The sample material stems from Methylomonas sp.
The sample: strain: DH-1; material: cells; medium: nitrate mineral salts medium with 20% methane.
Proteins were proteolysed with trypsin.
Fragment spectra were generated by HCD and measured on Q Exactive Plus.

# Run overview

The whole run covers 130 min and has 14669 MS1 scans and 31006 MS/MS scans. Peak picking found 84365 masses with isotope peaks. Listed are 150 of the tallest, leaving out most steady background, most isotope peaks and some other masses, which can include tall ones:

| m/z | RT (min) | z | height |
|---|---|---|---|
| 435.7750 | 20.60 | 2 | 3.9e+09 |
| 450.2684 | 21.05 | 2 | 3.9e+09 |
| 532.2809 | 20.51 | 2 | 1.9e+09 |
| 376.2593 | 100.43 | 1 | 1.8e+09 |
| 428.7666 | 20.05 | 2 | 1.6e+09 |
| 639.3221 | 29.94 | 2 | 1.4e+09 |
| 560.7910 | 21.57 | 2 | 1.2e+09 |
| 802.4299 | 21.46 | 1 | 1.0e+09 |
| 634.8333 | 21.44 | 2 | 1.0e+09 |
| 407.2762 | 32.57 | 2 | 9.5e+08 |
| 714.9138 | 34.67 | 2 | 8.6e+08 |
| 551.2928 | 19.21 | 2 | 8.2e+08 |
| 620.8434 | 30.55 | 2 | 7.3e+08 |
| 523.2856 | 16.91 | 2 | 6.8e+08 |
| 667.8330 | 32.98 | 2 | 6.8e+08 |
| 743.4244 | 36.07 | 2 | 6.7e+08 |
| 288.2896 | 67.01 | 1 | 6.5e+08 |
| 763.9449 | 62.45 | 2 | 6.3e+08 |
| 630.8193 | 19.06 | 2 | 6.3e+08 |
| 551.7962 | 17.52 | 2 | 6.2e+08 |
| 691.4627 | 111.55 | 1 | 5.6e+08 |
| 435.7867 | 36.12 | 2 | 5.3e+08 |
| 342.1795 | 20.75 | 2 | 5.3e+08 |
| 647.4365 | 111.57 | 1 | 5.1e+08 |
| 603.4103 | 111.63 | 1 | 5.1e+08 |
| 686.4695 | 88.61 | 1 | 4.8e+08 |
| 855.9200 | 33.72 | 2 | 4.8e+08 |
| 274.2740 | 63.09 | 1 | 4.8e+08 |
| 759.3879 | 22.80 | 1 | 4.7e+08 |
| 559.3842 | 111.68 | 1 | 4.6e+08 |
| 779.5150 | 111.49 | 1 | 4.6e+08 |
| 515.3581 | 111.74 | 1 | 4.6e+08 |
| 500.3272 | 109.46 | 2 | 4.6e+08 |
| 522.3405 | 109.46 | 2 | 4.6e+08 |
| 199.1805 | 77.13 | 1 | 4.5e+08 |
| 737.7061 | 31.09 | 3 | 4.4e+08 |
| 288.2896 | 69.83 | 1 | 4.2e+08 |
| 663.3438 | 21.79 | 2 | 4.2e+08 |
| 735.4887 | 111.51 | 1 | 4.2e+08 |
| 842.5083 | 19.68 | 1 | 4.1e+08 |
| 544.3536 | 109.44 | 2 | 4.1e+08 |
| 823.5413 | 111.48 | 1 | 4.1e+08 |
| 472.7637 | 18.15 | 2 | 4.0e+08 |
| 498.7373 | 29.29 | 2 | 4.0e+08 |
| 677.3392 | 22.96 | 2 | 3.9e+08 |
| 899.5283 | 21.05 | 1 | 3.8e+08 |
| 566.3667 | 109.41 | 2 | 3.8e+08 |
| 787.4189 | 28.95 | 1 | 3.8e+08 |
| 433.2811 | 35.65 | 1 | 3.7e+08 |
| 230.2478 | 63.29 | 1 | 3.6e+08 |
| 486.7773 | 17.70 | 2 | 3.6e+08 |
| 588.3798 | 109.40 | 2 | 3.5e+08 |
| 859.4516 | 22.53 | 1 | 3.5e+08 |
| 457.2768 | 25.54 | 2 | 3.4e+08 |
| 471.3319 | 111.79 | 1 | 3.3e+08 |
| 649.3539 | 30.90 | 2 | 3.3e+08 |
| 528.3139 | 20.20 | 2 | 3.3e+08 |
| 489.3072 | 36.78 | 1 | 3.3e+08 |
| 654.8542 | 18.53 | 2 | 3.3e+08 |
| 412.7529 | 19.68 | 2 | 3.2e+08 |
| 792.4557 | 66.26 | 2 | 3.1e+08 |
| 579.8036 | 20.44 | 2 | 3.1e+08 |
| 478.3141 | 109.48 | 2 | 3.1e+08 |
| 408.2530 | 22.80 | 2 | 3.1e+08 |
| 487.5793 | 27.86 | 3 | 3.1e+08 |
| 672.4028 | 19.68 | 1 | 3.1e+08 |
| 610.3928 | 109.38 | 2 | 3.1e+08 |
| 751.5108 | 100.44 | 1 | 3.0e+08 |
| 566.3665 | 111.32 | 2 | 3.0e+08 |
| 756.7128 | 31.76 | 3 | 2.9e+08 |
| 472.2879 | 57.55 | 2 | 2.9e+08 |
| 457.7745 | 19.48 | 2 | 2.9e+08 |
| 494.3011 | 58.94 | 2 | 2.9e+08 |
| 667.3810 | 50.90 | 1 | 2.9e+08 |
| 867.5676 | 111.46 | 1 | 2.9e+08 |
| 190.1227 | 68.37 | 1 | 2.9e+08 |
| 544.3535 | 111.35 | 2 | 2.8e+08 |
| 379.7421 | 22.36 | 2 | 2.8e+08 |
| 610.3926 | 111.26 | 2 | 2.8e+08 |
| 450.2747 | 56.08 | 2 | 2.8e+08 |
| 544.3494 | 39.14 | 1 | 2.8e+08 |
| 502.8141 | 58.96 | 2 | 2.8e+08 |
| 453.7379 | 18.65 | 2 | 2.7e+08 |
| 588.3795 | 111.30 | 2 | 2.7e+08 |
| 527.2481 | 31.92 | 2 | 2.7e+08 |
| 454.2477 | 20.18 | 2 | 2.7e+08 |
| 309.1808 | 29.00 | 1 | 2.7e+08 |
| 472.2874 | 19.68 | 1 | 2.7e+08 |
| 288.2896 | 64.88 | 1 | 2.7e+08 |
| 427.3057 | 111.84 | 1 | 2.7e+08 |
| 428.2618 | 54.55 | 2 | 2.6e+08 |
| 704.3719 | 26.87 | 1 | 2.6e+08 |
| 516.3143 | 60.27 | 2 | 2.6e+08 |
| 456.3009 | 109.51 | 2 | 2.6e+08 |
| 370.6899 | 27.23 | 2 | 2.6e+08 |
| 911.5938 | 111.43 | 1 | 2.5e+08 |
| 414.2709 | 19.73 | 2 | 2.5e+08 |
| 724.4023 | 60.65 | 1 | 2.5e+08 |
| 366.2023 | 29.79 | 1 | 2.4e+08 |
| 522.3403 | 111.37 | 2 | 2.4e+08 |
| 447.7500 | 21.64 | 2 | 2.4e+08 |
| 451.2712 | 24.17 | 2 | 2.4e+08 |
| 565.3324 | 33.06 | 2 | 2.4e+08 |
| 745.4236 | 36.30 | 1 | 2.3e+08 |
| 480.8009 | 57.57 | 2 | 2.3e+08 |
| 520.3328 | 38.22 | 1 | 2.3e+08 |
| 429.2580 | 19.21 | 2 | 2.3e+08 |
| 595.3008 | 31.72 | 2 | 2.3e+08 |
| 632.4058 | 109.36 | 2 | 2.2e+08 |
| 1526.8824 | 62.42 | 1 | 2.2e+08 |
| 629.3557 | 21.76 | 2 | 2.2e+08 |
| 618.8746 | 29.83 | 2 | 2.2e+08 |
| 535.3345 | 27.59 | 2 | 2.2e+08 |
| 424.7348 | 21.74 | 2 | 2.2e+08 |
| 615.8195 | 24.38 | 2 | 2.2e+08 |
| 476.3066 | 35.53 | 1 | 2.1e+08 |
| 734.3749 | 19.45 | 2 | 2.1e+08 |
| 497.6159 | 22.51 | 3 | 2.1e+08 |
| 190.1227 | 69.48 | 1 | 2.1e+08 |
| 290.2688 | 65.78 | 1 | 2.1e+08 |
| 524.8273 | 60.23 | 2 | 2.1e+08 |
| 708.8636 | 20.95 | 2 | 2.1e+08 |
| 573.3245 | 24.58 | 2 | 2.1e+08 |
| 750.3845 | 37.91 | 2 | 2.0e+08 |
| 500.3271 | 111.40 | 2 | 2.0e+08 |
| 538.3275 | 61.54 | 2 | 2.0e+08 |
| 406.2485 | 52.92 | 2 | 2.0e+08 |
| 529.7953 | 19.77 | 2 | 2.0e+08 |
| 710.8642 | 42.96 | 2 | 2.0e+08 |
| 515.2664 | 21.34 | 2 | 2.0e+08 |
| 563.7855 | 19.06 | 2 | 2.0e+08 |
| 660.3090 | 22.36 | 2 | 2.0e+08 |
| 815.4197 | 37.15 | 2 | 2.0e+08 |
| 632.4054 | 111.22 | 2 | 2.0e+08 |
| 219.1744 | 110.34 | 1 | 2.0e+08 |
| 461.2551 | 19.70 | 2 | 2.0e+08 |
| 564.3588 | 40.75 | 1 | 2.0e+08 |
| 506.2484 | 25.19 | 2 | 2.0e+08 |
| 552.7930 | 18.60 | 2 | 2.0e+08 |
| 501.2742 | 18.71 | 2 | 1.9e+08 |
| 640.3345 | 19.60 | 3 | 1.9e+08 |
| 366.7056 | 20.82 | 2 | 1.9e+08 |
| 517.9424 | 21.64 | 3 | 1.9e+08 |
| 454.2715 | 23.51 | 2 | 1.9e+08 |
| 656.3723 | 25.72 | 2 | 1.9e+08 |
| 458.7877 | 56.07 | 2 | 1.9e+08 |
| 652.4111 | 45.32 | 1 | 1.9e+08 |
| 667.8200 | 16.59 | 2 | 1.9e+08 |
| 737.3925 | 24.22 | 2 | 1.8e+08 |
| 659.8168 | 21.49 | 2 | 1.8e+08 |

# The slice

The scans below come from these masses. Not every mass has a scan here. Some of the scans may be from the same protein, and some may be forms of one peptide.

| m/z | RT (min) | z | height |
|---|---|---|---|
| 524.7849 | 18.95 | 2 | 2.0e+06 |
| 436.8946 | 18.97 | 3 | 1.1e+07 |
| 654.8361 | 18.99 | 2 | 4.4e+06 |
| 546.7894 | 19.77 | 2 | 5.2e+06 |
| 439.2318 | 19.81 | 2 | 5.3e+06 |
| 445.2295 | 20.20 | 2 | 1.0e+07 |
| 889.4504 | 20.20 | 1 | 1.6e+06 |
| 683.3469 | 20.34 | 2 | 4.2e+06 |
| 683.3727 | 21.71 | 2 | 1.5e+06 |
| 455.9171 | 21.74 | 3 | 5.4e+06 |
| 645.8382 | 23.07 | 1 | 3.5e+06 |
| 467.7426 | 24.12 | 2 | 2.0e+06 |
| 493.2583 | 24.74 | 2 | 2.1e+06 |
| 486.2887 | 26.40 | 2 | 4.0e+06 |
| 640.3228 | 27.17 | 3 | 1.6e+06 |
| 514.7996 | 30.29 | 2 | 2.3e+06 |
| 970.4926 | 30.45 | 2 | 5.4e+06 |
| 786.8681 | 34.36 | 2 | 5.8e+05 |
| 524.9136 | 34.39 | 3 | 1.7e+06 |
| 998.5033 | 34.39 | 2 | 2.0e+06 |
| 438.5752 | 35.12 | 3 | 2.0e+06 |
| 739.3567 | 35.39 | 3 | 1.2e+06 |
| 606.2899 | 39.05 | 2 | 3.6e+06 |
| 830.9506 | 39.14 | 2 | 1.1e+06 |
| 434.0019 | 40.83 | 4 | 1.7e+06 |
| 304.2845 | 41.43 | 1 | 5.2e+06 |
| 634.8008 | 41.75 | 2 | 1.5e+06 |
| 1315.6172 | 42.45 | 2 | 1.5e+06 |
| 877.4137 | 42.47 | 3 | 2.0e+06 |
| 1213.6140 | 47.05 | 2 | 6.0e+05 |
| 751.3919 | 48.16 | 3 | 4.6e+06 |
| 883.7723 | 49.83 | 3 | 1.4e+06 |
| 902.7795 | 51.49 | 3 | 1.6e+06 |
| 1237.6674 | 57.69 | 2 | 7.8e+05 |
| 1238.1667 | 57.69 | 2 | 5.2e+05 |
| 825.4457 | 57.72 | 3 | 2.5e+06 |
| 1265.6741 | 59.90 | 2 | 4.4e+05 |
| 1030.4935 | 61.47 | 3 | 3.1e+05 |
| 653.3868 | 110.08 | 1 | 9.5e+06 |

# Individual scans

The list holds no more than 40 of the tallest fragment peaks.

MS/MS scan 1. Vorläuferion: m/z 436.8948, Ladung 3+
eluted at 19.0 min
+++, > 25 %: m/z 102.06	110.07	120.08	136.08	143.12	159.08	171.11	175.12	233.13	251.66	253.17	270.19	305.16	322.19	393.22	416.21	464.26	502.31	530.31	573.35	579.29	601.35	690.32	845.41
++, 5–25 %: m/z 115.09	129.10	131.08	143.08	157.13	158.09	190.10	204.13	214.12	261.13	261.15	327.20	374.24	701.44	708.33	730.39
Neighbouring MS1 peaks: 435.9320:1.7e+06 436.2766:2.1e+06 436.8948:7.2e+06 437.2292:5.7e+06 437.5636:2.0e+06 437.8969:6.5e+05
Assigned peaks:
* 175.12 = y1 +R
* 322.19 = y2 +F
* 393.22 = y3 +A
* 464.26 = y4 +A
* 579.29 = y5 +D
* 708.33 = y6 +E
* 270.19 = b2 +LR
* 530.31 = b4 +PY
* 601.35 = b5 +A
* 730.39 = b6 +E
* 845.41 = b7 +D
* 158.09 = y1-NH3
* 305.16 = y2-NH3
* 690.32 = y6-H2O
* 253.17 = b2-NH3
* 502.31 = a4
* 573.35 = a5
* 115.09 = internal AA-CO
* 143.08 = internal AA
* 102.06 = immonium E
* 120.08 = immonium F
* 136.08 = immonium Y
Candidate peptides:
1. LRPYAEDAAFR	99%

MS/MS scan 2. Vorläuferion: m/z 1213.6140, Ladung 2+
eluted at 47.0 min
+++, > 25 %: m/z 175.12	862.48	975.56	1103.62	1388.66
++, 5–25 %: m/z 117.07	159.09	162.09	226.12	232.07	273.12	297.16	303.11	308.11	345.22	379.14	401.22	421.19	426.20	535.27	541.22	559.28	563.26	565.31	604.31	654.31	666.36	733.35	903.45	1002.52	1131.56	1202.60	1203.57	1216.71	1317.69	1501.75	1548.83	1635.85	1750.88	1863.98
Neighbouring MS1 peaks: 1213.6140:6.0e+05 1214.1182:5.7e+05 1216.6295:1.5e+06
Assigned peaks:
* 175.12 = y1 +R
* 345.22 = y3 +GL
* 565.31 = y5 +GY
* 666.36 = y6 +T
* 862.48 = y8 +PV
* 975.56 = y9 +L
* 1103.62 = y10 +Q
* 1216.71 = y11 +L
* 1548.83 = y14 +C(cam)AT
* 1635.85 = y15 +S
* 1750.88 = y16 +D
* 1863.98 = y17 +I
* 563.26 = b5
* 535.27 = a5
* 232.07 = internal AC(cam)
* 303.11 = internal AAC(cam)
* 308.11 = internal C(cam)F
* 379.14 = internal AC(cam)F
* 421.19 = internal C(cam)FI
Candidate peptides:
1. LAAC(cam)FIDSC(cam)ATLQLPVTGYGLR	99%

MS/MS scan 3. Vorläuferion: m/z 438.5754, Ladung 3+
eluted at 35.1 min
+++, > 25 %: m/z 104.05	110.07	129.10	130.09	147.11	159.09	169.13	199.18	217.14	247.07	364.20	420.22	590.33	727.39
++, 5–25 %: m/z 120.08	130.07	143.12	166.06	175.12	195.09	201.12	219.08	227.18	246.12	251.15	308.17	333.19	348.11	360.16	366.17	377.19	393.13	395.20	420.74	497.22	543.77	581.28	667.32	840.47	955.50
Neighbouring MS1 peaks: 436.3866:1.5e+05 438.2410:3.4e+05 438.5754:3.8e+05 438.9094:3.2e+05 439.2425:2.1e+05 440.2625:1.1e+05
Assigned peaks:
* 147.11 = y1 +K
* 333.19 = y2 +W
* 420.22 = y3 +S
* 590.33 = y5 +GL
* 727.39 = y6 +H
* 364.20 = y6++
* 840.47 = y7 +I
* 420.74 = y7++
* 955.50 = y8 +D
* 543.77 = y9++ +M
* 227.18 = b2 +LL
* 129.10 = y1-H2O
* 130.09 = y1-NH3
* 199.18 = a2
* 195.09 = internal HG
* 201.12 = internal LS
* 219.08 = internal MD-CO
* 247.07 = internal MD
* 251.15 = internal IH
* 308.17 = internal IHG
* 360.16 = internal LMD
* 366.17 = internal DIH
* 395.20 = internal HGLS
* 497.22 = internal MDIH
* 104.05 = immonium M
* 110.07 = immonium H
* 159.09 = immonium W
Candidate peptides:
1. LLMDIHGLSWK isolated at M+1	99%

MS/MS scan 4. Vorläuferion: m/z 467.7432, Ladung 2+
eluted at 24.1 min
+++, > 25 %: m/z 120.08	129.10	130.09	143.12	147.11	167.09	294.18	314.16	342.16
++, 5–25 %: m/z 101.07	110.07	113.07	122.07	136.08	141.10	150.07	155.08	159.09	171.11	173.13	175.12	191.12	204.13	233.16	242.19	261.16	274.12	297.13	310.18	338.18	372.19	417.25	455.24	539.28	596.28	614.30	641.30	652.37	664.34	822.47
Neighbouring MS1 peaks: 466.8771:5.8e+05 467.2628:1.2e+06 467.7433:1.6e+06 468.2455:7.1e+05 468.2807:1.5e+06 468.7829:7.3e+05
Assigned peaks:
* 147.11 = y1 +K
* 294.18 = y2 +F
* 342.16 = b2 +(cam)-HF
* 455.24 = b3 +I
* 641.30 = b5 +AD
* 129.10 = y1-H2O
* 130.09 = y1-NH3
* 167.09 = a1
* 314.16 = a2
* 233.16 = internal FI-CO
* 261.16 = internal FI
* 110.07 = immonium H
* 120.08 = immonium F
Candidate peptides:
1. (cam)-HFIADFK	25%
2. H(cam)FIADFK	20%
3. none of these	55%

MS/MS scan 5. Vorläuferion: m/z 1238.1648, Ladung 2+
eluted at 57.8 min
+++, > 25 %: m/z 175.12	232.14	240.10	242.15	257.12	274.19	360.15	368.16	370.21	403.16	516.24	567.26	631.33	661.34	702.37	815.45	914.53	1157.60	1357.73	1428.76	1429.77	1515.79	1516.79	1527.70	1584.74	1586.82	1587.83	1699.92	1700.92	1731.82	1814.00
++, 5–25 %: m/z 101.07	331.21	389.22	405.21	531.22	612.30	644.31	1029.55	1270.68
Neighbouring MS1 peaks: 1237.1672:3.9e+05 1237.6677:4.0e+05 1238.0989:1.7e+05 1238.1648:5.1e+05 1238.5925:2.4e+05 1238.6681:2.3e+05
Assigned peaks:
* 175.12 = y1 +R
* 232.14 = y2 +G
* 331.21 = y3 +V
* 631.33 = y5 +NW
* 702.37 = y6 +A
* 815.45 = y7 +I
* 914.53 = y8 +V
* 1029.55 = y9 +D
* 1157.60 = y10 +Q
* 1270.68 = y11 +L
* 1357.73 = y12 +S
* 1428.76 = y13 +A
* 1515.79 = y14 +S
* 1586.82 = y15 +A
* 1699.92 = y16 +L
* 242.15 = b2 +LQ
* 370.21 = b3 +Q
* 661.34 = b5 +QY
* 644.31 = b5-NH3
* 257.12 = internal QQ
* 405.21 = internal QYL
* 101.07 = immonium Q
* 1429.77 = y13 isotope
* 1516.79 = y14 isotope
* 1587.83 = y15 isotope
* 1700.92 = y16 isotope
Candidate peptides:
1. LQQQYLLASASLQDVIANWVGR isolated at M+2	99%

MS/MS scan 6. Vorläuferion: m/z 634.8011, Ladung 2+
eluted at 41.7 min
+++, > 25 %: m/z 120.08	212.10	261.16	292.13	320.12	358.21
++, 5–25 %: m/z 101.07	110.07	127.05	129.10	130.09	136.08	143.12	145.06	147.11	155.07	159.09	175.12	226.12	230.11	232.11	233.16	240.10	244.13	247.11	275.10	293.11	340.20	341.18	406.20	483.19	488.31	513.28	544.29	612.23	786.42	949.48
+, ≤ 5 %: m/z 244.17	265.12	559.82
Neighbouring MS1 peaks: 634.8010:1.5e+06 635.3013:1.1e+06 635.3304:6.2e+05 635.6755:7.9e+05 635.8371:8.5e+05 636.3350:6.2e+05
Assigned peaks:
* 147.11 = y1 +K
* 261.16 = y2 +N
* 358.21 = y3 +P
* 544.29 = y4 +W
* 786.42 = y6 +EL
* 949.48 = y7 +Y
* 320.12 = b2 +(cam)-DF
* 483.19 = b3 +Y
* 612.23 = b4 +E
* 129.10 = y1-H2O
* 130.09 = y1-NH3
* 244.13 = y2-NH3
* 340.20 = y3-H2O
* 341.18 = y3-NH3
* 145.06 = a1
* 292.13 = a2
* 212.10 = internal PN
* 406.20 = internal YEL
* 120.08 = immonium F
* 136.08 = immonium Y
* 159.09 = immonium W
Candidate peptides:
1. (cam)-DFYELWPNK	70%
2. none of these	30%

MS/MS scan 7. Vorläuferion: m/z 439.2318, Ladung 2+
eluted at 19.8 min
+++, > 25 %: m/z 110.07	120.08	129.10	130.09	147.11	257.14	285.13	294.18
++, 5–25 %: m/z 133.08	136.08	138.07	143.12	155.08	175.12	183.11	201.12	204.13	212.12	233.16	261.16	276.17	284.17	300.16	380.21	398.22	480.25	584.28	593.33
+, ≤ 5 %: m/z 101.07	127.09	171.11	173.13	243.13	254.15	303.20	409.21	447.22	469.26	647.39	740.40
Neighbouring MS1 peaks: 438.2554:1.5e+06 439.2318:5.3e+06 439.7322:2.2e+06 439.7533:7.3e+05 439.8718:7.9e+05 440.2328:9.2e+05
Assigned peaks:
* 147.11 = y1 +K
* 294.18 = y2 +F
* 409.21 = y3 +D
* 480.25 = y4 +A
* 593.33 = y5 +I
* 740.40 = y6 +F
* 285.13 = b2 +HF
* 398.22 = b3 +I
* 469.26 = b4 +A
* 584.28 = b5 +D
* 129.10 = y1-H2O
* 130.09 = y1-NH3
* 276.17 = y2-H2O
* 380.21 = b3-H2O
* 257.14 = a2
* 233.16 = internal FI-CO
* 261.16 = internal FI
* 300.16 = internal IAD
* 447.22 = internal FIAD
* 110.07 = immonium H
* 120.08 = immonium F
Candidate peptides:
1. HFIADFK	99%

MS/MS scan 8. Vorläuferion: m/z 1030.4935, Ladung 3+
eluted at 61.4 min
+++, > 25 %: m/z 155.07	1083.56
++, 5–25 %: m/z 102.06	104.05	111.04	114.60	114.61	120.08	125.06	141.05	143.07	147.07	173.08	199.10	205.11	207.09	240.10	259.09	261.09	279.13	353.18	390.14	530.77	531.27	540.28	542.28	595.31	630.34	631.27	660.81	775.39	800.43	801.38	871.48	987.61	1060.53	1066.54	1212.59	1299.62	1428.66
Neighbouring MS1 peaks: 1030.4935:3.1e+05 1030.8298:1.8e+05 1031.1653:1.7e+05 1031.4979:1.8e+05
Assigned peaks: no assignments
Candidate peptides: no confident match

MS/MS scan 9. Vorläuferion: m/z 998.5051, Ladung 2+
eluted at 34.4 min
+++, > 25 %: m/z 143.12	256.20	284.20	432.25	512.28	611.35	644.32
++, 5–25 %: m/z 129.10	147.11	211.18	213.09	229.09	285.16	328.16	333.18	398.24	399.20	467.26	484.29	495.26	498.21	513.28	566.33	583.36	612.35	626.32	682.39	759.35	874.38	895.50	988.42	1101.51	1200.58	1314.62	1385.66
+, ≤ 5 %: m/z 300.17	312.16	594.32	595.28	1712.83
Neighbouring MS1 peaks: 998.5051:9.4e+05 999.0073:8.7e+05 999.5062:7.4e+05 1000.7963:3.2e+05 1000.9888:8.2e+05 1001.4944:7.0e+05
Assigned peaks:
* 147.11 = y1 +K
* 333.18 = y3 +GE
* 432.25 = y4 +V
* 644.32 = y6 +PD
* 759.35 = y7 +D
* 874.38 = y8 +D
* 988.42 = y9 +N
* 1101.51 = y10 +I
* 1200.58 = y11 +V
* 1314.62 = y12 +N
* 1385.66 = y13 +A
* 284.20 = b2 +(cam)-LI
* 398.24 = b3 +N
* 512.28 = b4 +N
* 611.35 = b5 +V
* 682.39 = b6 +A
* 895.50 = b8 +NV
* 129.10 = y1-H2O
* 626.32 = y6-H2O
* 495.26 = b4-NH3
* 594.32 = b5-NH3
* 143.12 = a1
* 256.20 = a2
* 484.29 = a4
* 583.36 = a5
* 213.09 = internal DP
* 229.09 = internal NN
* 285.16 = internal NVA
* 312.16 = internal PDV
* 328.16 = internal NNV
* 399.20 = internal NNVA
Candidate peptides:
1. (cam)-LINNVANVINDDPDVGEK	65%
2. none of these	35%

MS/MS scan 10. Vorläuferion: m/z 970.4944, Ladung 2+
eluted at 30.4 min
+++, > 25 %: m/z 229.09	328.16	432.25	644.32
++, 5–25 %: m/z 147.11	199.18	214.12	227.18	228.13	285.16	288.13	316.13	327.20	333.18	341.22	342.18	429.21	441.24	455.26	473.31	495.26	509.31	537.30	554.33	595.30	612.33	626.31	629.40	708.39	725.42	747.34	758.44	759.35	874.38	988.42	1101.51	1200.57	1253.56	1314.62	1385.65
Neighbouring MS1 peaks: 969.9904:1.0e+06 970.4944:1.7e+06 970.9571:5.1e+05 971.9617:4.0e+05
Assigned peaks:
* 147.11 = y1 +K
* 333.18 = y3 +GE
* 432.25 = y4 +V
* 644.32 = y6 +PD
* 759.35 = y7 +D
* 874.38 = y8 +D
* 988.42 = y9 +N
* 1101.51 = y10 +I
* 1200.57 = y11 +V
* 1314.62 = y12 +N
* 1385.65 = y13 +A
* 227.18 = b2 +LI
* 341.22 = b3 +N
* 455.26 = b4 +N
* 554.33 = b5 +V
* 626.31 = y6-H2O
* 537.30 = b5-NH3
* 199.18 = a2
* 214.12 = internal NV
* 228.13 = internal IN
* 229.09 = internal NN
* 285.16 = internal NVA
* 327.20 = internal NVI
* 328.16 = internal NNV
* 342.18 = internal INN
* 441.24 = internal INNV
Candidate peptides:
1. LINNVANVINDDPDVGEK isolated at M+1	99%

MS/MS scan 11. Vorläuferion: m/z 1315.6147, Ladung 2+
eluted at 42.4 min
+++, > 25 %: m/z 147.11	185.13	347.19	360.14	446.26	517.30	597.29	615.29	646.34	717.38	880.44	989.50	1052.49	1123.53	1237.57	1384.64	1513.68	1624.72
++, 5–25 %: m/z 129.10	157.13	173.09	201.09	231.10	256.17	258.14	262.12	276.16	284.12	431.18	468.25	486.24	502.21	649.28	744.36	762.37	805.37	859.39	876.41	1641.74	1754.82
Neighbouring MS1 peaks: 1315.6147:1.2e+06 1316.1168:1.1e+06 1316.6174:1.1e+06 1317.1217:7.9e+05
Assigned peaks:
* 147.11 = y1 +K
* 276.16 = y2 +E
* 347.19 = y3 +A
* 446.26 = y4 +V
* 517.30 = y5 +A
* 646.34 = y6 +E
* 717.38 = y7 +A
* 880.44 = y8 +Y
* 1052.49 = y10 +GD
* 1123.53 = y11 +A
* 1237.57 = y12 +N
* 1384.64 = y13 +F
* 1513.68 = y14 +E
* 1641.74 = y15 +Q
* 1754.82 = y16 +L
* 185.13 = b2 +AI
* 256.17 = b3 +A
* 762.37 = b7
* 876.41 = b8 +N
* 989.50 = b9 +L
* 129.10 = y1-H2O
* 258.14 = y2-H2O
* 1624.72 = y15-NH3
* 468.25 = b5-H2O
* 597.29 = b6-H2O
* 744.36 = b7-H2O
* 859.39 = b8-NH3
* 157.13 = a2
* 173.09 = internal AT
* 201.09 = internal AE
* 231.10 = internal TE
* 262.12 = internal FN
* 360.14 = internal TEE
* 431.18 = internal ATEE
Candidate peptides:
1. AIATEEFNLQEFNAGDYAEAVAEK	99%

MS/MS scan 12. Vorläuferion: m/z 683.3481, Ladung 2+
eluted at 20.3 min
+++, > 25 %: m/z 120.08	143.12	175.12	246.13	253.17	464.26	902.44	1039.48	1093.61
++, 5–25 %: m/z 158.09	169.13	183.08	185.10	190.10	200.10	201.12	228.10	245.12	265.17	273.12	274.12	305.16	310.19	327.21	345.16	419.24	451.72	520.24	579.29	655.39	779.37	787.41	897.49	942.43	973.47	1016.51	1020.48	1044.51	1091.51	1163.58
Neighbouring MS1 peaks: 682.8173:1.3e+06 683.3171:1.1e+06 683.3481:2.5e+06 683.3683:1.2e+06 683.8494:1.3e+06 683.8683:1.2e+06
Compared with scan 1, the neutral mass is about 57.02 Da heavier. Shared peaks include that scan's y1, y4 and y5. Moved by the same mass: scan 1's b2 to 327.21, b6 to 787.41, b7 to 902.44.
Assigned peaks:
* 175.12 = y1 +R
* 464.26 = y4 +AAF
* 579.29 = y5 +D
* 779.37 = y7 +AE
* 942.43 = y8 +Y
* 1039.48 = y9 +P
* 520.24 = y9++
* 327.21 = b2 +(cam)-LR
* 787.41 = b6
* 902.44 = b7 +D
* 451.72 = b7++
* 973.47 = b8 +A
* 1044.51 = b9 +A
* 158.09 = y1-NH3
* 305.16 = y2-NH3
* 310.19 = b2-NH3
* 143.12 = a1
* 1016.51 = a9
* 120.08 = immonium F
Candidate peptides:
1. (cam)-LRPYAEDAAFR	65%
2. none of these	35%

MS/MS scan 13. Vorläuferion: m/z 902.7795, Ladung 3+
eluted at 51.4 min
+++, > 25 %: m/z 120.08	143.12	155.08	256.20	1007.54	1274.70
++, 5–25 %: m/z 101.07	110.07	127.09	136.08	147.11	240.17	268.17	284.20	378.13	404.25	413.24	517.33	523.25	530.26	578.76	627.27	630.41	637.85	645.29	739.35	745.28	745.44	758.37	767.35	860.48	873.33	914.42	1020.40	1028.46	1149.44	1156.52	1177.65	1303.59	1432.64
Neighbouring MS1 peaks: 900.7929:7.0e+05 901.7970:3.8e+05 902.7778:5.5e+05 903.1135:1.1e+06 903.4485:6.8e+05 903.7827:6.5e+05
Assigned peaks:
* 147.11 = y1 +K
* 404.25 = y4 +GSI
* 517.33 = y5 +I
* 630.41 = y6 +I
* 745.44 = y7 +D
* 1007.54 = y9 +FD
* 1177.65 = y11 +GI
* 1274.70 = y12 +P
* 637.85 = y12++
* 284.20 = b2 +(cam)-LL
* 413.24 = b3 +E
* 767.35 = b6 +C(cam)GH
* 914.42 = b7 +F
* 1028.46 = b8 +N
* 1156.52 = b9 +Q
* 578.76 = b9++
* 1303.59 = b10 +F
* 1432.64 = b11 +E
* 143.12 = a1
* 256.20 = a2
* 739.35 = a6
* 127.09 = internal PG-CO
* 155.08 = internal PG
* 268.17 = internal PGI
* 378.13 = internal FDD
* 530.26 = internal PGIFD
* 645.29 = internal PGIFDD
* 101.07 = immonium Q
* 110.07 = immonium H
* 120.08 = immonium F
Candidate peptides:
1. (cam)-LLEC(cam)GHFNQFEPGIFDDIIGSIK	70%
2. none of these	30%

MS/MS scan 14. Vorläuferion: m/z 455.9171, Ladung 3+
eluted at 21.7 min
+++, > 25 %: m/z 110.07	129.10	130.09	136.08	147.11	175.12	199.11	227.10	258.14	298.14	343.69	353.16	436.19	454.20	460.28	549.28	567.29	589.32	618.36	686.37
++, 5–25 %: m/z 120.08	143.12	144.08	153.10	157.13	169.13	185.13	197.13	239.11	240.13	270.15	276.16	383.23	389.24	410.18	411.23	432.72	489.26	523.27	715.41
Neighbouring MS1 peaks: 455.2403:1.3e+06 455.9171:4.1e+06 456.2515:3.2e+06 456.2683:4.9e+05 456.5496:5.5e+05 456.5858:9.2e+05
Assigned peaks:
* 147.11 = y1 +K
* 276.16 = y2 +E
* 389.24 = y3 +L
* 460.28 = y4 +A
* 589.32 = y5 +E
* 686.37 = y6 +P
* 343.69 = y6++
* 353.16 = b3 +TNH
* 454.20 = b4 +T
* 567.29 = b5 +L
* 489.26 = b9++
* 129.10 = y1-H2O
* 130.09 = y1-NH3
* 258.14 = y2-H2O
* 436.19 = b4-H2O
* 549.28 = b5-H2O
* 157.13 = internal AL-CO
* 185.13 = internal AL
* 199.11 = internal PE-CO
* 227.10 = internal PE
* 239.11 = internal HT
* 298.14 = internal PEA
* 411.23 = internal LPEA
* 110.07 = immonium H
Candidate peptides:
1. TNHTLLPEALEK	99%

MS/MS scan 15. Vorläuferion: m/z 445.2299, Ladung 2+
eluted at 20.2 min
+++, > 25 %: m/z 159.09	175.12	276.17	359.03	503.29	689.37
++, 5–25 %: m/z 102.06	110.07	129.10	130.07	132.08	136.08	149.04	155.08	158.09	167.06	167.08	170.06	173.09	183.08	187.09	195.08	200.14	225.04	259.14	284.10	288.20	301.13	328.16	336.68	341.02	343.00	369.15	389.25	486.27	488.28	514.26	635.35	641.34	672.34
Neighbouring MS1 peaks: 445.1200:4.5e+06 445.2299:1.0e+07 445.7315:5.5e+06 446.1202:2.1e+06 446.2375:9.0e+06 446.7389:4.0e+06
Assigned peaks:
* 175.12 = y1 +R
* 276.17 = y2 +T
* 389.25 = y3 +I
* 503.29 = y4 +N
* 689.37 = y5 +W
* 158.09 = y1-NH3
* 259.14 = y2-NH3
* 486.27 = y4-NH3
* 672.34 = y5-NH3
* 336.68 = y5-NH3++
* 183.08 = b2-H2O
* 369.15 = b3-H2O
* 102.06 = a1
* 173.09 = a2
* 301.13 = internal WN
* 159.09 = immonium W
Candidate peptides:
1. EAWNITR	95%

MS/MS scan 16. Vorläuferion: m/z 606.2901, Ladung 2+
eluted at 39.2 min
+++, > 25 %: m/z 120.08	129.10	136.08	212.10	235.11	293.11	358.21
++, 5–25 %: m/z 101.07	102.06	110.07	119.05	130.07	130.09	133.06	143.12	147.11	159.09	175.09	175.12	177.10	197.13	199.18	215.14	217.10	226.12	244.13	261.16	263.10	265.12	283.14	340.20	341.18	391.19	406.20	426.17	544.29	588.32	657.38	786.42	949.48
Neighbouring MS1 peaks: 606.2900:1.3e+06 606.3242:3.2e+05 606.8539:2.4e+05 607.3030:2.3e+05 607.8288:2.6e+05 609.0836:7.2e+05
Assigned peaks:
* 147.11 = y1 +K
* 261.16 = y2 +N
* 358.21 = y3 +P
* 544.29 = y4 +W
* 786.42 = y6 +EL
* 949.48 = y7 +Y
* 263.10 = b2 +DF
* 426.17 = b3 +Y
* 129.10 = y1-H2O
* 130.09 = y1-NH3
* 244.13 = y2-NH3
* 340.20 = y3-H2O
* 341.18 = y3-NH3
* 235.11 = a2
* 212.10 = internal PN
* 265.12 = internal YE-CO
* 293.11 = internal YE
* 406.20 = internal YEL
* 102.06 = immonium E
* 120.08 = immonium F
* 136.08 = immonium Y
* 159.09 = immonium W
Candidate peptides:
1. DFYELWPNK	99%

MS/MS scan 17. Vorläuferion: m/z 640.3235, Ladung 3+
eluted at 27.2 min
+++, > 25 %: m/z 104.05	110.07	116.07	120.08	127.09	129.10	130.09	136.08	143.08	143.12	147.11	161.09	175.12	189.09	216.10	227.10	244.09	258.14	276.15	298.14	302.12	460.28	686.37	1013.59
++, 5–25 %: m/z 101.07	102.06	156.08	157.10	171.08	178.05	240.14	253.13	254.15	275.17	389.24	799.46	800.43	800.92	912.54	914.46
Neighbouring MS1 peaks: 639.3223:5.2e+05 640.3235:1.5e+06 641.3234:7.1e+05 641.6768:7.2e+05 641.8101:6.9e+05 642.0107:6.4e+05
Relative to scan 14, the neutral mass is about 553.22 Da heavier. Recurring here: that scan's y1, y2, y3, y4 and y6.
Assigned peaks:
* 147.11 = y1 +K
* 276.15 = y2 +E
* 389.24 = y3 +L
* 460.28 = y4 +A
* 686.37 = y6 +PE
* 799.46 = y7 +L
* 912.54 = y8 +L
* 1013.59 = y9 +T
* 189.09 = b2 +ST
* 129.10 = y1-H2O
* 130.09 = y1-NH3
* 258.14 = y2-H2O
* 171.08 = b2-H2O
* 302.12 = b3-H2O
* 161.09 = a2
* 216.10 = internal TN
* 227.10 = internal PE
* 298.14 = internal PEA
* 102.06 = immonium E
* 104.05 = immonium M
* 110.07 = immonium H
* 136.08 = immonium Y
Candidate peptides:
1. STMAYTNHTLLPEALEK	99%

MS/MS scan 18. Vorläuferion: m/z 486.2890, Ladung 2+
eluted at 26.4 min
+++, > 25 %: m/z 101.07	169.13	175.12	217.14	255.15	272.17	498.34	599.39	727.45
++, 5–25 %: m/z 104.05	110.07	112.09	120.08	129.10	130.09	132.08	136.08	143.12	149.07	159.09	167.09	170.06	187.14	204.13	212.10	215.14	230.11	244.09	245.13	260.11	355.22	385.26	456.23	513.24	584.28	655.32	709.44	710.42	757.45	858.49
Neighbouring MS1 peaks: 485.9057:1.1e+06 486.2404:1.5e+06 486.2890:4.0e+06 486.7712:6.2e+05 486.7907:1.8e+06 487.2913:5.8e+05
Assigned peaks:
* 175.12 = y1 +R
* 272.17 = y2 +P
* 385.26 = y3 +L
* 498.34 = y4 +L
* 599.39 = y5 +T
* 727.45 = y6 +Q
* 858.49 = y7 +M
* 245.13 = b2 +LM
* 255.15 = y2-NH3
* 709.44 = y6-H2O
* 710.42 = y6-NH3
* 355.22 = y6-H2O++
* 456.23 = b4-H2O
* 217.14 = a2
* 187.14 = internal TL-CO
* 212.10 = internal QT-H2O
* 215.14 = internal TL
* 230.11 = internal QT
* 260.11 = internal MQ
* 101.07 = immonium Q
* 104.05 = immonium M
* 112.09 = immonium R-NH3
Candidate peptides:
1. LMQTLLPR	99%

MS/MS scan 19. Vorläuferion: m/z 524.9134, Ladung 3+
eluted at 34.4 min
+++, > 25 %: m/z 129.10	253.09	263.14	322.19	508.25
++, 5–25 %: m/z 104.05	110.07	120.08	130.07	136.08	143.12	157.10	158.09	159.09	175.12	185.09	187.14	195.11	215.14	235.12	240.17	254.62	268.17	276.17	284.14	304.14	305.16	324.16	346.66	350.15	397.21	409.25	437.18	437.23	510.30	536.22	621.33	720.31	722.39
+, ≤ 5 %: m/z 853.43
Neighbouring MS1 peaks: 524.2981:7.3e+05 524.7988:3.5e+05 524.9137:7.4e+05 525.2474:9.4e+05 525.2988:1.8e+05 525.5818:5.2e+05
Assigned peaks:
* 175.12 = y1 +R
* 322.19 = y2 +F
* 508.25 = y4 +AD
* 621.33 = y5 +I
* 722.39 = y6 +T
* 853.43 = y7 +M
* 185.09 = b2 +SP
* 437.18 = b4 +HD
* 720.31 = b6 +PW
* 158.09 = y1-NH3
* 305.16 = y2-NH3
* 304.14 = b3-H2O
* 157.10 = a2
* 187.14 = internal TI-CO
* 215.14 = internal TI
* 253.09 = internal HD
* 284.14 = internal PW
* 350.15 = internal PHD
* 536.22 = internal HDPW
* 104.05 = immonium M
* 110.07 = immonium H
* 120.08 = immonium F
* 159.09 = immonium W
Candidate peptides:
1. SPHDPWMTIADFR	99%

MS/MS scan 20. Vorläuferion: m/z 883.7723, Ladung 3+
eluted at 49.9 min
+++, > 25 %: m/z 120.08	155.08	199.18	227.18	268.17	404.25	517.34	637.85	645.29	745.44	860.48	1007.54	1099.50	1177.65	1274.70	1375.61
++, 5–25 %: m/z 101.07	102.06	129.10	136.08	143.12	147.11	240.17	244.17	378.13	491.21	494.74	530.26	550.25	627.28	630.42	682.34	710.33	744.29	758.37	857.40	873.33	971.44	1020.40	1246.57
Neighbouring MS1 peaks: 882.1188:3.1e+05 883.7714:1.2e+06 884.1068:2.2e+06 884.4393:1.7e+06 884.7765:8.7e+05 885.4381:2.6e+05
Assigned peaks:
* 147.11 = y1 +K
* 404.25 = y4 +GSI
* 517.34 = y5 +I
* 630.42 = y6 +I
* 745.44 = y7 +D
* 860.48 = y8 +D
* 1007.54 = y9 +F
* 1177.65 = y11 +GI
* 1274.70 = y12 +P
* 637.85 = y12++
* 227.18 = b2 +LL
* 710.33 = b6
* 857.40 = b7 +F
* 971.44 = b8 +N
* 1099.50 = b9 +Q
* 550.25 = b9++
* 1246.57 = b10 +F
* 1375.61 = b11 +E
* 129.10 = y1-H2O
* 199.18 = a2
* 682.34 = a6
* 155.08 = internal PG
* 268.17 = internal PGI
* 378.13 = internal FDD
* 491.21 = internal IFDD
* 530.26 = internal PGIFD
* 645.29 = internal PGIFDD
* 101.07 = immonium Q
* 102.06 = immonium E
* 120.08 = immonium F
Candidate peptides:
1. LLEC(cam)GHFNQFEPGIFDDIIGSIK	99%

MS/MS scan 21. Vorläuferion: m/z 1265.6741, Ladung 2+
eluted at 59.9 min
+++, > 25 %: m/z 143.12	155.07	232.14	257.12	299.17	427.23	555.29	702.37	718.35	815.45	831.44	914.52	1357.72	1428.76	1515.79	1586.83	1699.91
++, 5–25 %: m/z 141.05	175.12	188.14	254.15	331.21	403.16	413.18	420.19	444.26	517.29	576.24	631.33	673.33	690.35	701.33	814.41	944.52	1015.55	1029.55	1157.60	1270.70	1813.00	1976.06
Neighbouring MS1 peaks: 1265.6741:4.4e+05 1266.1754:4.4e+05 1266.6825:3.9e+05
Assigned peaks:
* 175.12 = y1 +R
* 232.14 = y2 +G
* 331.21 = y3 +V
* 517.29 = y4 +W
* 631.33 = y5 +N
* 702.37 = y6 +A
* 815.45 = y7 +I
* 914.52 = y8 +V
* 1029.55 = y9 +D
* 1157.60 = y10 +Q
* 1270.70 = y11 +L
* 1357.72 = y12 +S
* 1428.76 = y13 +A
* 1515.79 = y14 +S
* 1586.83 = y15 +A
* 1699.91 = y16 +L
* 1813.00 = y17 +L
* 1976.06 = y18 +Y
* 299.17 = b2 +(cam)-LQ
* 427.23 = b3 +Q
* 555.29 = b4 +Q
* 718.35 = b5 +Y
* 831.44 = b6 +L
* 944.52 = b7 +L
* 701.33 = b5-NH3
* 814.41 = b6-NH3
* 143.12 = a1
* 257.12 = internal QQ
* 420.19 = internal QQY
Candidate peptides:
1. (cam)-LQQQYLLASASLQDVIANWVGR	70%
2. none of these	30%

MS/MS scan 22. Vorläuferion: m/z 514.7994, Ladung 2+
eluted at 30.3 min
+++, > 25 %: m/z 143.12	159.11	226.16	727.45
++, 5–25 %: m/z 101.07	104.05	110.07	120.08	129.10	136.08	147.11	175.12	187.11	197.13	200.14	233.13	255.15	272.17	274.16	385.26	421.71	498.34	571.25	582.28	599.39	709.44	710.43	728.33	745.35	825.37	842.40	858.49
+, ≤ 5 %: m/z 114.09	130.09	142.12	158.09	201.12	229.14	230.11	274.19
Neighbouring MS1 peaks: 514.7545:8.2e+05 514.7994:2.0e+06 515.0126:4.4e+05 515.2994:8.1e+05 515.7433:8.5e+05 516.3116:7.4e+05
Compared with scan 18, this peptide measures about 57.02 Da heavier. Shared peaks include scan 18's y1, y2, y3, y4, y5, y6 and y7.
Assigned peaks:
* 175.12 = y1 +R
* 272.17 = y2 +P
* 385.26 = y3 +L
* 498.34 = y4 +L
* 599.39 = y5 +T
* 727.45 = y6 +Q
* 858.49 = y7 +M
* 158.09 = y1-NH3
* 255.15 = y2-NH3
* 709.44 = y6-H2O
* 143.12 = a1
* 274.16 = a2
* 230.11 = internal QT
* 101.07 = immonium Q
* 104.05 = immonium M
Candidate peptides:
1. (cam)-LMQTLLPR	85%
2. none of these	15%

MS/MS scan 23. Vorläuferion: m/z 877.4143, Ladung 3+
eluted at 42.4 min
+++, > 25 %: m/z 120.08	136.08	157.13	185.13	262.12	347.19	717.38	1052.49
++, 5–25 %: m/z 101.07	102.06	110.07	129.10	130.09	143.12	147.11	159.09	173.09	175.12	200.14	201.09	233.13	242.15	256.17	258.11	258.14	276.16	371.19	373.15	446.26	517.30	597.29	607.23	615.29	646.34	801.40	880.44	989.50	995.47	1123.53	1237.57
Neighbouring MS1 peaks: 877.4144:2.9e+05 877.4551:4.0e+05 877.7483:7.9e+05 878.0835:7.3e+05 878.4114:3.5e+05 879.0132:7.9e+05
The same neutral mass as scan 11, in a different charge state and at about the same time. The peaks in common include that scan's y4, y5, y6, y7, y8, y10, y11 and y12.
Assigned peaks:
* 147.11 = y1 +K
* 276.16 = y2 +E
* 347.19 = y3 +A
* 446.26 = y4 +V
* 517.30 = y5 +A
* 646.34 = y6 +E
* 717.38 = y7 +A
* 880.44 = y8 +Y
* 995.47 = y9 +D
* 1052.49 = y10 +G
* 1123.53 = y11 +A
* 1237.57 = y12 +N
* 185.13 = b2 +AI
* 256.17 = b3 +A
* 989.50 = b9
* 129.10 = y1-H2O
* 130.09 = y1-NH3
* 258.14 = y2-H2O
* 597.29 = b6-H2O
* 157.13 = a2
* 173.09 = internal AT
* 201.09 = internal AE
* 242.15 = internal LQ
* 258.11 = internal QE
* 262.12 = internal FN
* 371.19 = internal LQE
* 101.07 = immonium Q
* 102.06 = immonium E
* 120.08 = immonium F
* 136.08 = immonium Y
Candidate peptides:
1. AIATEEFNLQEFNAGDYAEAVAEK	99%

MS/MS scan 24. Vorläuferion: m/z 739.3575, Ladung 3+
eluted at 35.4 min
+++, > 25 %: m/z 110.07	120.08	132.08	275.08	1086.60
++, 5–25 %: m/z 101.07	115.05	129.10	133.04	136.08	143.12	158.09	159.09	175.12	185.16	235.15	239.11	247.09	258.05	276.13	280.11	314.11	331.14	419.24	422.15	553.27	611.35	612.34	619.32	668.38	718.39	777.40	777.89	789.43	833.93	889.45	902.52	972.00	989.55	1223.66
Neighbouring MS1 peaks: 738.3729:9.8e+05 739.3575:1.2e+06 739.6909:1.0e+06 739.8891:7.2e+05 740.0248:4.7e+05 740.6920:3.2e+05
Assigned peaks:
* 175.12 = y1 +R
* 419.24 = y3 +LM
* 619.32 = y5 +AE
* 718.39 = y6 +V
* 789.43 = y7 +A
* 902.52 = y8 +I
* 989.55 = y9 +S
* 1086.60 = y10 +P
* 1223.66 = y11 +H
* 612.34 = y11++
* 777.40 = y14++ +NDT
* 833.93 = y15++ +L
* 275.08 = b2 +NC(cam)
* 422.15 = b3 +F
* 158.09 = y1-NH3
* 889.45 = y16-NH3++
* 258.05 = b2-NH3
* 247.09 = a2
* 239.11 = internal TH
* 276.13 = internal FQ
* 101.07 = immonium Q
* 110.07 = immonium H
* 120.08 = immonium F
* 133.04 = immonium C(cam)
Candidate peptides:
1. NC(cam)FQLNDTHPSIAVAELMR	99%

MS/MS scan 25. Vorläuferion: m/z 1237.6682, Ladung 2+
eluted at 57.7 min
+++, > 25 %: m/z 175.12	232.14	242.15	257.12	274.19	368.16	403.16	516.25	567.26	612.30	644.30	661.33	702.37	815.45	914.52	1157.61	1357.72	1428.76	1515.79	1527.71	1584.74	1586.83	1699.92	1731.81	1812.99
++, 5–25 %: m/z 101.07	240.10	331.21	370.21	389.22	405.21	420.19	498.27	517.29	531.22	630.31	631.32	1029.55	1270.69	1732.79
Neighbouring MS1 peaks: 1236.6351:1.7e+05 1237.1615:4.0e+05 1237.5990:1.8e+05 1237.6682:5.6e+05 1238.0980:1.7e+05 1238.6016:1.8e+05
Assigned peaks:
* 175.12 = y1 +R
* 232.14 = y2 +G
* 331.21 = y3 +V
* 702.37 = y6 +ANW
* 815.45 = y7 +I
* 914.52 = y8 +V
* 1029.55 = y9 +D
* 1157.61 = y10 +Q
* 1270.69 = y11 +L
* 1357.72 = y12 +S
* 1428.76 = y13 +A
* 1515.79 = y14 +S
* 1586.83 = y15 +A
* 1699.92 = y16 +L
* 1812.99 = y17 +L
* 242.15 = b2 +LQ
* 370.21 = b3 +Q
* 498.27 = b4 +Q
* 661.33 = b5 +Y
* 644.30 = b5-NH3
* 257.12 = internal QQ
* 405.21 = internal QYL
* 420.19 = internal QQY
* 101.07 = immonium Q
Candidate peptides:
1. LQQQYLLASASLQDVIANWVGR isolated at M+1	99%

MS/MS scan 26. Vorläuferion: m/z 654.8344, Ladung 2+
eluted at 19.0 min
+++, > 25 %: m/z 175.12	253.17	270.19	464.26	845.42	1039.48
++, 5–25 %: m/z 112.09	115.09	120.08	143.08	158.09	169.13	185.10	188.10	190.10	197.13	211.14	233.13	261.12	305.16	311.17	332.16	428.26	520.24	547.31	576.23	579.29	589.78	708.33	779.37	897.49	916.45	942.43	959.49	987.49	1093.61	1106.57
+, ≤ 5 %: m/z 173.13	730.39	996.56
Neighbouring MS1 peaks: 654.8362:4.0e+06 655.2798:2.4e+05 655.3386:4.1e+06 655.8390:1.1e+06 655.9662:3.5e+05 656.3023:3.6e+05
The same neutral mass as scan 1, in a different charge state and at about the same time. The peaks in common include scan 1's b2, b6, b7, y1, y4, y5 and y6.
Assigned peaks:
* 175.12 = y1 +R
* 464.26 = y4 +AAF
* 579.29 = y5 +D
* 708.33 = y6 +E
* 779.37 = y7 +A
* 942.43 = y8 +Y
* 1039.48 = y9 +P
* 520.24 = y9++
* 270.19 = b2 +LR
* 730.39 = b6
* 845.42 = b7 +D
* 916.45 = b8 +A
* 987.49 = b9 +A
* 158.09 = y1-NH3
* 305.16 = y2-NH3
* 589.78 = y10-NH3++
* 253.17 = b2-NH3
* 959.49 = a9
* 115.09 = internal AA-CO
* 143.08 = internal AA
* 233.13 = internal PY-CO
* 261.12 = internal PY
* 332.16 = internal PYA
* 576.23 = internal PYAED
* 112.09 = immonium R-NH3
* 120.08 = immonium F
Candidate peptides:
1. LRPYAEDAAFR	90%
Looks chimeric with: NTPVNQGGIGPVR (2+), giving y4 428.26, y9 897.49, y10 996.56, y11 1093.61

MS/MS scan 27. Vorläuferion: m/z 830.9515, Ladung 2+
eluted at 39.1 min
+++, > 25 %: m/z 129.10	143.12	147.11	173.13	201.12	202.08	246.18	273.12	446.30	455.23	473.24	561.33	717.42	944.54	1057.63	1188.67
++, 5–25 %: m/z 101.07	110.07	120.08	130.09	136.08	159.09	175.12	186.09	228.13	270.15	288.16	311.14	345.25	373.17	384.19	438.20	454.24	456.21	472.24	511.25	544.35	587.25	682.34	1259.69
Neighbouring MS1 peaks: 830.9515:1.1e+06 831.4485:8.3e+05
Assigned peaks:
* 147.11 = y1 +K
* 246.18 = y2 +V
* 345.25 = y3 +V
* 446.30 = y4 +T
* 561.33 = y5 +D
* 717.42 = y7 +GV
* 944.54 = y9 +NL
* 1057.63 = y10 +L
* 1188.67 = y11 +M
* 1259.69 = y12 +A
* 201.12 = b2 +SL
* 288.16 = b3 +S
* 473.24 = b5 +NA
* 129.10 = y1-H2O
* 130.09 = y1-NH3
* 270.15 = b3-H2O
* 384.19 = b4-H2O
* 455.23 = b5-H2O
* 456.21 = b5-NH3
* 587.25 = b6-NH3
* 173.13 = a2
* 186.09 = internal NA
* 202.08 = internal SN
* 228.13 = internal LN
* 273.12 = internal SNA
* 373.17 = internal GVDT
Candidate peptides:
1. SLSNAMLNLGVDTVVK	99%

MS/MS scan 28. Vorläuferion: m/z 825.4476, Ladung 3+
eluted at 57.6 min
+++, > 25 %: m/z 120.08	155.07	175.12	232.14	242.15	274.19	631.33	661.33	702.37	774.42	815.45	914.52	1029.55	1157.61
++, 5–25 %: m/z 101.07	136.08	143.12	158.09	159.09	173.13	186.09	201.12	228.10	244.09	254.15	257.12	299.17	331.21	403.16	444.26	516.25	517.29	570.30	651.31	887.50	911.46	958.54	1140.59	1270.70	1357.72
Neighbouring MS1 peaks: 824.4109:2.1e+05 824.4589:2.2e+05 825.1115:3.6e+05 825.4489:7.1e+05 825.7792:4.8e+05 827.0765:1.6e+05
Assigned peaks:
* 175.12 = y1 +R
* 232.14 = y2 +G
* 331.21 = y3 +V
* 517.29 = y4 +W
* 631.33 = y5 +N
* 702.37 = y6 +A
* 815.45 = y7 +I
* 914.52 = y8 +V
* 1029.55 = y9 +D
* 1157.61 = y10 +Q
* 1270.70 = y11 +L
* 1357.72 = y12 +S
* 242.15 = b2 +LQ
* 661.33 = b5 +QQY
* 774.42 = b6 +L
* 887.50 = b7 +L
* 958.54 = b8 +A
* 158.09 = y1-NH3
* 1140.59 = y10-NH3
* 570.30 = y10-H2O++
* 173.13 = internal SL-CO
* 186.09 = internal AN
* 201.12 = internal SL
* 244.09 = internal QD
* 257.12 = internal QQ
* 299.17 = internal IAN
* 101.07 = immonium Q
* 136.08 = immonium Y
* 159.09 = immonium W
Candidate peptides:
1. LQQQYLLASASLQDVIANWVGR isolated at M+1	99%

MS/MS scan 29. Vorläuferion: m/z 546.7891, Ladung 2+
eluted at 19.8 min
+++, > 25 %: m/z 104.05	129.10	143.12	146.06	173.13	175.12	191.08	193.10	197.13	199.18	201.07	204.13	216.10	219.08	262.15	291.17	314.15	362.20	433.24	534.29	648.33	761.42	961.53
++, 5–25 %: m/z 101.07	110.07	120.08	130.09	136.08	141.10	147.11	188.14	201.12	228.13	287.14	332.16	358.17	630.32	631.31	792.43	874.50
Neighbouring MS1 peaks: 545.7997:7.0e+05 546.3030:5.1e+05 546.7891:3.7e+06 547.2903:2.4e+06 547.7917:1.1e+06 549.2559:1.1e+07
Assigned peaks:
* 147.11 = y1 +K
* 204.13 = y2 +G
* 291.17 = y3 +S
* 362.20 = y4 +A
* 433.24 = y5 +A
* 534.29 = y6 +T
* 648.33 = y7 +N
* 761.42 = y8 +I
* 874.50 = y9 +I
* 961.53 = y10 +S
* 219.08 = b2 +MS
* 332.16 = b3 +I
* 129.10 = y1-H2O
* 130.09 = y1-NH3
* 630.32 = y7-H2O
* 631.31 = y7-NH3
* 201.07 = b2-H2O
* 314.15 = b3-H2O
* 191.08 = a2
* 173.13 = internal SI-CO
* 201.12 = internal SI
* 216.10 = internal NT
* 228.13 = internal IN
* 287.14 = internal NTA
* 358.17 = internal NTAA
* 104.05 = immonium M
Candidate peptides:
1. MSIINTAASGK	65%
2. MSILNTAASGK	30%

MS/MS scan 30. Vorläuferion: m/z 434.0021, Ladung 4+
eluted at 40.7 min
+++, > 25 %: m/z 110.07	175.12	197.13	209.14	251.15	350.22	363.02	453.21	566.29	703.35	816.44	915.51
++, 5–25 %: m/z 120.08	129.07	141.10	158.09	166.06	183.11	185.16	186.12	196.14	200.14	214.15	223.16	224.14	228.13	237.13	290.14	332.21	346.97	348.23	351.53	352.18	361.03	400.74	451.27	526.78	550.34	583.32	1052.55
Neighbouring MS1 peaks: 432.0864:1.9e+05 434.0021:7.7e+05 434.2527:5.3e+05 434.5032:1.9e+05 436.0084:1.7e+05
Assigned peaks:
* 175.12 = y1 +R
* 290.14 = y2 +D
* 453.21 = y3 +Y
* 566.29 = y4 +L
* 703.35 = y5 +H
* 352.18 = y5++
* 816.44 = y6 +I
* 915.51 = y7 +V
* 1052.55 = y8 +H
* 526.78 = y8++
* 351.53 = y8+++
* 583.32 = y9++ +L
* 158.09 = y1-NH3
* 224.14 = b2-H2O
* 451.27 = b4-H2O
* 550.34 = b5-H2O
* 400.74 = b7-H2O++
* 214.15 = a2
* 200.14 = internal LN-CO
* 209.14 = internal HV-CO
* 223.16 = internal LH-CO
* 228.13 = internal LN
* 237.13 = internal HV
* 251.15 = internal LH
* 350.22 = internal VLH
* 110.07 = immonium H
Candidate peptides:
1. QILNVLHVIHLYDR	99%

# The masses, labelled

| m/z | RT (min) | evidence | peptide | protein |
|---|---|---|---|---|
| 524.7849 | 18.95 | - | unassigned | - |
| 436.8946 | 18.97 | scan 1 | LRPYAEDAAFR | Alpha-1,4 glucan phosphorylase (A0A177NNC2) |
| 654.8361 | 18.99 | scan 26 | LRPYAEDAAFR | Alpha-1,4 glucan phosphorylase (A0A177NNC2) |
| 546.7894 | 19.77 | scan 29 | MSIINTAASGK (I or L uncertain) | Alpha-1,4 glucan phosphorylase (A0A177NNC2) |
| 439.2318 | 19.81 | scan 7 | HFIADFK | a variant or close relative of Alpha-1,4 glucan phosphorylase (A0A177NNC2) |
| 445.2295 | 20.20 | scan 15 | EAWNITR | Alpha-1,4 glucan phosphorylase (A0A177NNC2) |
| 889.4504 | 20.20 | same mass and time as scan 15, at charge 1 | EAWNITR | Alpha-1,4 glucan phosphorylase (A0A177NNC2) |
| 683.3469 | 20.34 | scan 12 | (cam)-LRPYAEDAAFR (uncertain) | Alpha-1,4 glucan phosphorylase (A0A177NNC2), if the peptide is right |
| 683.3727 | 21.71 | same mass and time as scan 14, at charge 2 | TNHTLLPEALEK | Alpha-1,4 glucan phosphorylase (A0A177NNC2) |
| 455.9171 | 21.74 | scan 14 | TNHTLLPEALEK | Alpha-1,4 glucan phosphorylase (A0A177NNC2) |
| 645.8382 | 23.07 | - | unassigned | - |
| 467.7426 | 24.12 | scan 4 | (cam)-HFIADFK (only a guess) | a variant or close relative of Alpha-1,4 glucan phosphorylase (A0A177NNC2), if the peptide is right |
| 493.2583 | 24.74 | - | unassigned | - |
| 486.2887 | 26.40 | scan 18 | LMQTLLPR | Alpha-1,4 glucan phosphorylase (A0A177NNC2) |
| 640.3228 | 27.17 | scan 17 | STMAYTNHTLLPEALEK | Alpha-1,4 glucan phosphorylase (A0A177NNC2) |
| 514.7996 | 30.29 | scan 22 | (cam)-LMQTLLPR | Alpha-1,4 glucan phosphorylase (A0A177NNC2) |
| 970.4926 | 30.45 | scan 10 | LINNVANVINDDPDVGEK isolated at M+1 | Alpha-1,4 glucan phosphorylase (A0A177NNC2) |
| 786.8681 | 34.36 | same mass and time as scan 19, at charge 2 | SPHDPWMTIADFR | Alpha-1,4 glucan phosphorylase (A0A177NNC2) |
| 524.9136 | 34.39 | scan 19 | SPHDPWMTIADFR | Alpha-1,4 glucan phosphorylase (A0A177NNC2) |
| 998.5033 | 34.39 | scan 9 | (cam)-LINNVANVINDDPDVGEK (uncertain) | Alpha-1,4 glucan phosphorylase (A0A177NNC2), if the peptide is right |
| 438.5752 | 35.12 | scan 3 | LLMDIHGLSWK isolated at M+1 | Alpha-1,4 glucan phosphorylase (A0A177NNC2) |
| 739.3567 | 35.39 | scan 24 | NC(cam)FQLNDTHPSIAVAELMR | Alpha-1,4 glucan phosphorylase (A0A177NNC2) |
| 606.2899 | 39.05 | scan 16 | DFYELWPNK | Alpha-1,4 glucan phosphorylase (A0A177NNC2) |
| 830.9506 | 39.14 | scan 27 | SLSNAMLNLGVDTVVK | Alpha-1,4 glucan phosphorylase (A0A177NNC2) |
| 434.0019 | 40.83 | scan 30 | QILNVLHVIHLYDR | Alpha-1,4 glucan phosphorylase (A0A177NNC2) |
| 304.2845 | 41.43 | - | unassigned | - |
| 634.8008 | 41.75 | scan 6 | (cam)-DFYELWPNK (uncertain) | Alpha-1,4 glucan phosphorylase (A0A177NNC2), if the peptide is right |
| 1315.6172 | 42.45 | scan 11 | AIATEEFNLQEFNAGDYAEAVAEK | Alpha-1,4 glucan phosphorylase (A0A177NNC2) |
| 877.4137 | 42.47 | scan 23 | AIATEEFNLQEFNAGDYAEAVAEK | Alpha-1,4 glucan phosphorylase (A0A177NNC2) |
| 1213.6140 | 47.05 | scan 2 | LAAC(cam)FIDSC(cam)ATLQLPVTGYGLR | Alpha-1,4 glucan phosphorylase (A0A177NNC2) |
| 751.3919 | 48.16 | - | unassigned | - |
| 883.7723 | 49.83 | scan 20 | LLEC(cam)GHFNQFEPGIFDDIIGSIK | Alpha-1,4 glucan phosphorylase (A0A177NNC2) |
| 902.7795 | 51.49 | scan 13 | (cam)-LLEC(cam)GHFNQFEPGIFDDIIGSIK (uncertain) | Alpha-1,4 glucan phosphorylase (A0A177NNC2), if the peptide is right |
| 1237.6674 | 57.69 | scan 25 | LQQQYLLASASLQDVIANWVGR isolated at M+1 | Alpha-1,4 glucan phosphorylase (A0A177NNC2) |
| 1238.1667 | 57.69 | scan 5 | LQQQYLLASASLQDVIANWVGR isolated at M+2 | Alpha-1,4 glucan phosphorylase (A0A177NNC2) |
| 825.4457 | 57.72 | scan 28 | LQQQYLLASASLQDVIANWVGR isolated at M+1 | Alpha-1,4 glucan phosphorylase (A0A177NNC2) |
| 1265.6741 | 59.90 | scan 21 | (cam)-LQQQYLLASASLQDVIANWVGR (uncertain) | Alpha-1,4 glucan phosphorylase (A0A177NNC2), if the peptide is right |
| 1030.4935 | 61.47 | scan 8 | unassigned | - |
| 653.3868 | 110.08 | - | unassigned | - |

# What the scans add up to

- Scans 1, 2, 3, 5, 7, 10, 11, 14, 15, 16, 17, 18, 19, 20, 22, 23, 24, 25, 26, 27, 28, 29 and 30: 18 peptides of Alpha-1,4 glucan phosphorylase (A1507_09170, A0A177NNC2, Methylomonas koyamae) or of its close relatives. Scans 4, 6, 9, 12, 13 and 21 may belong here too.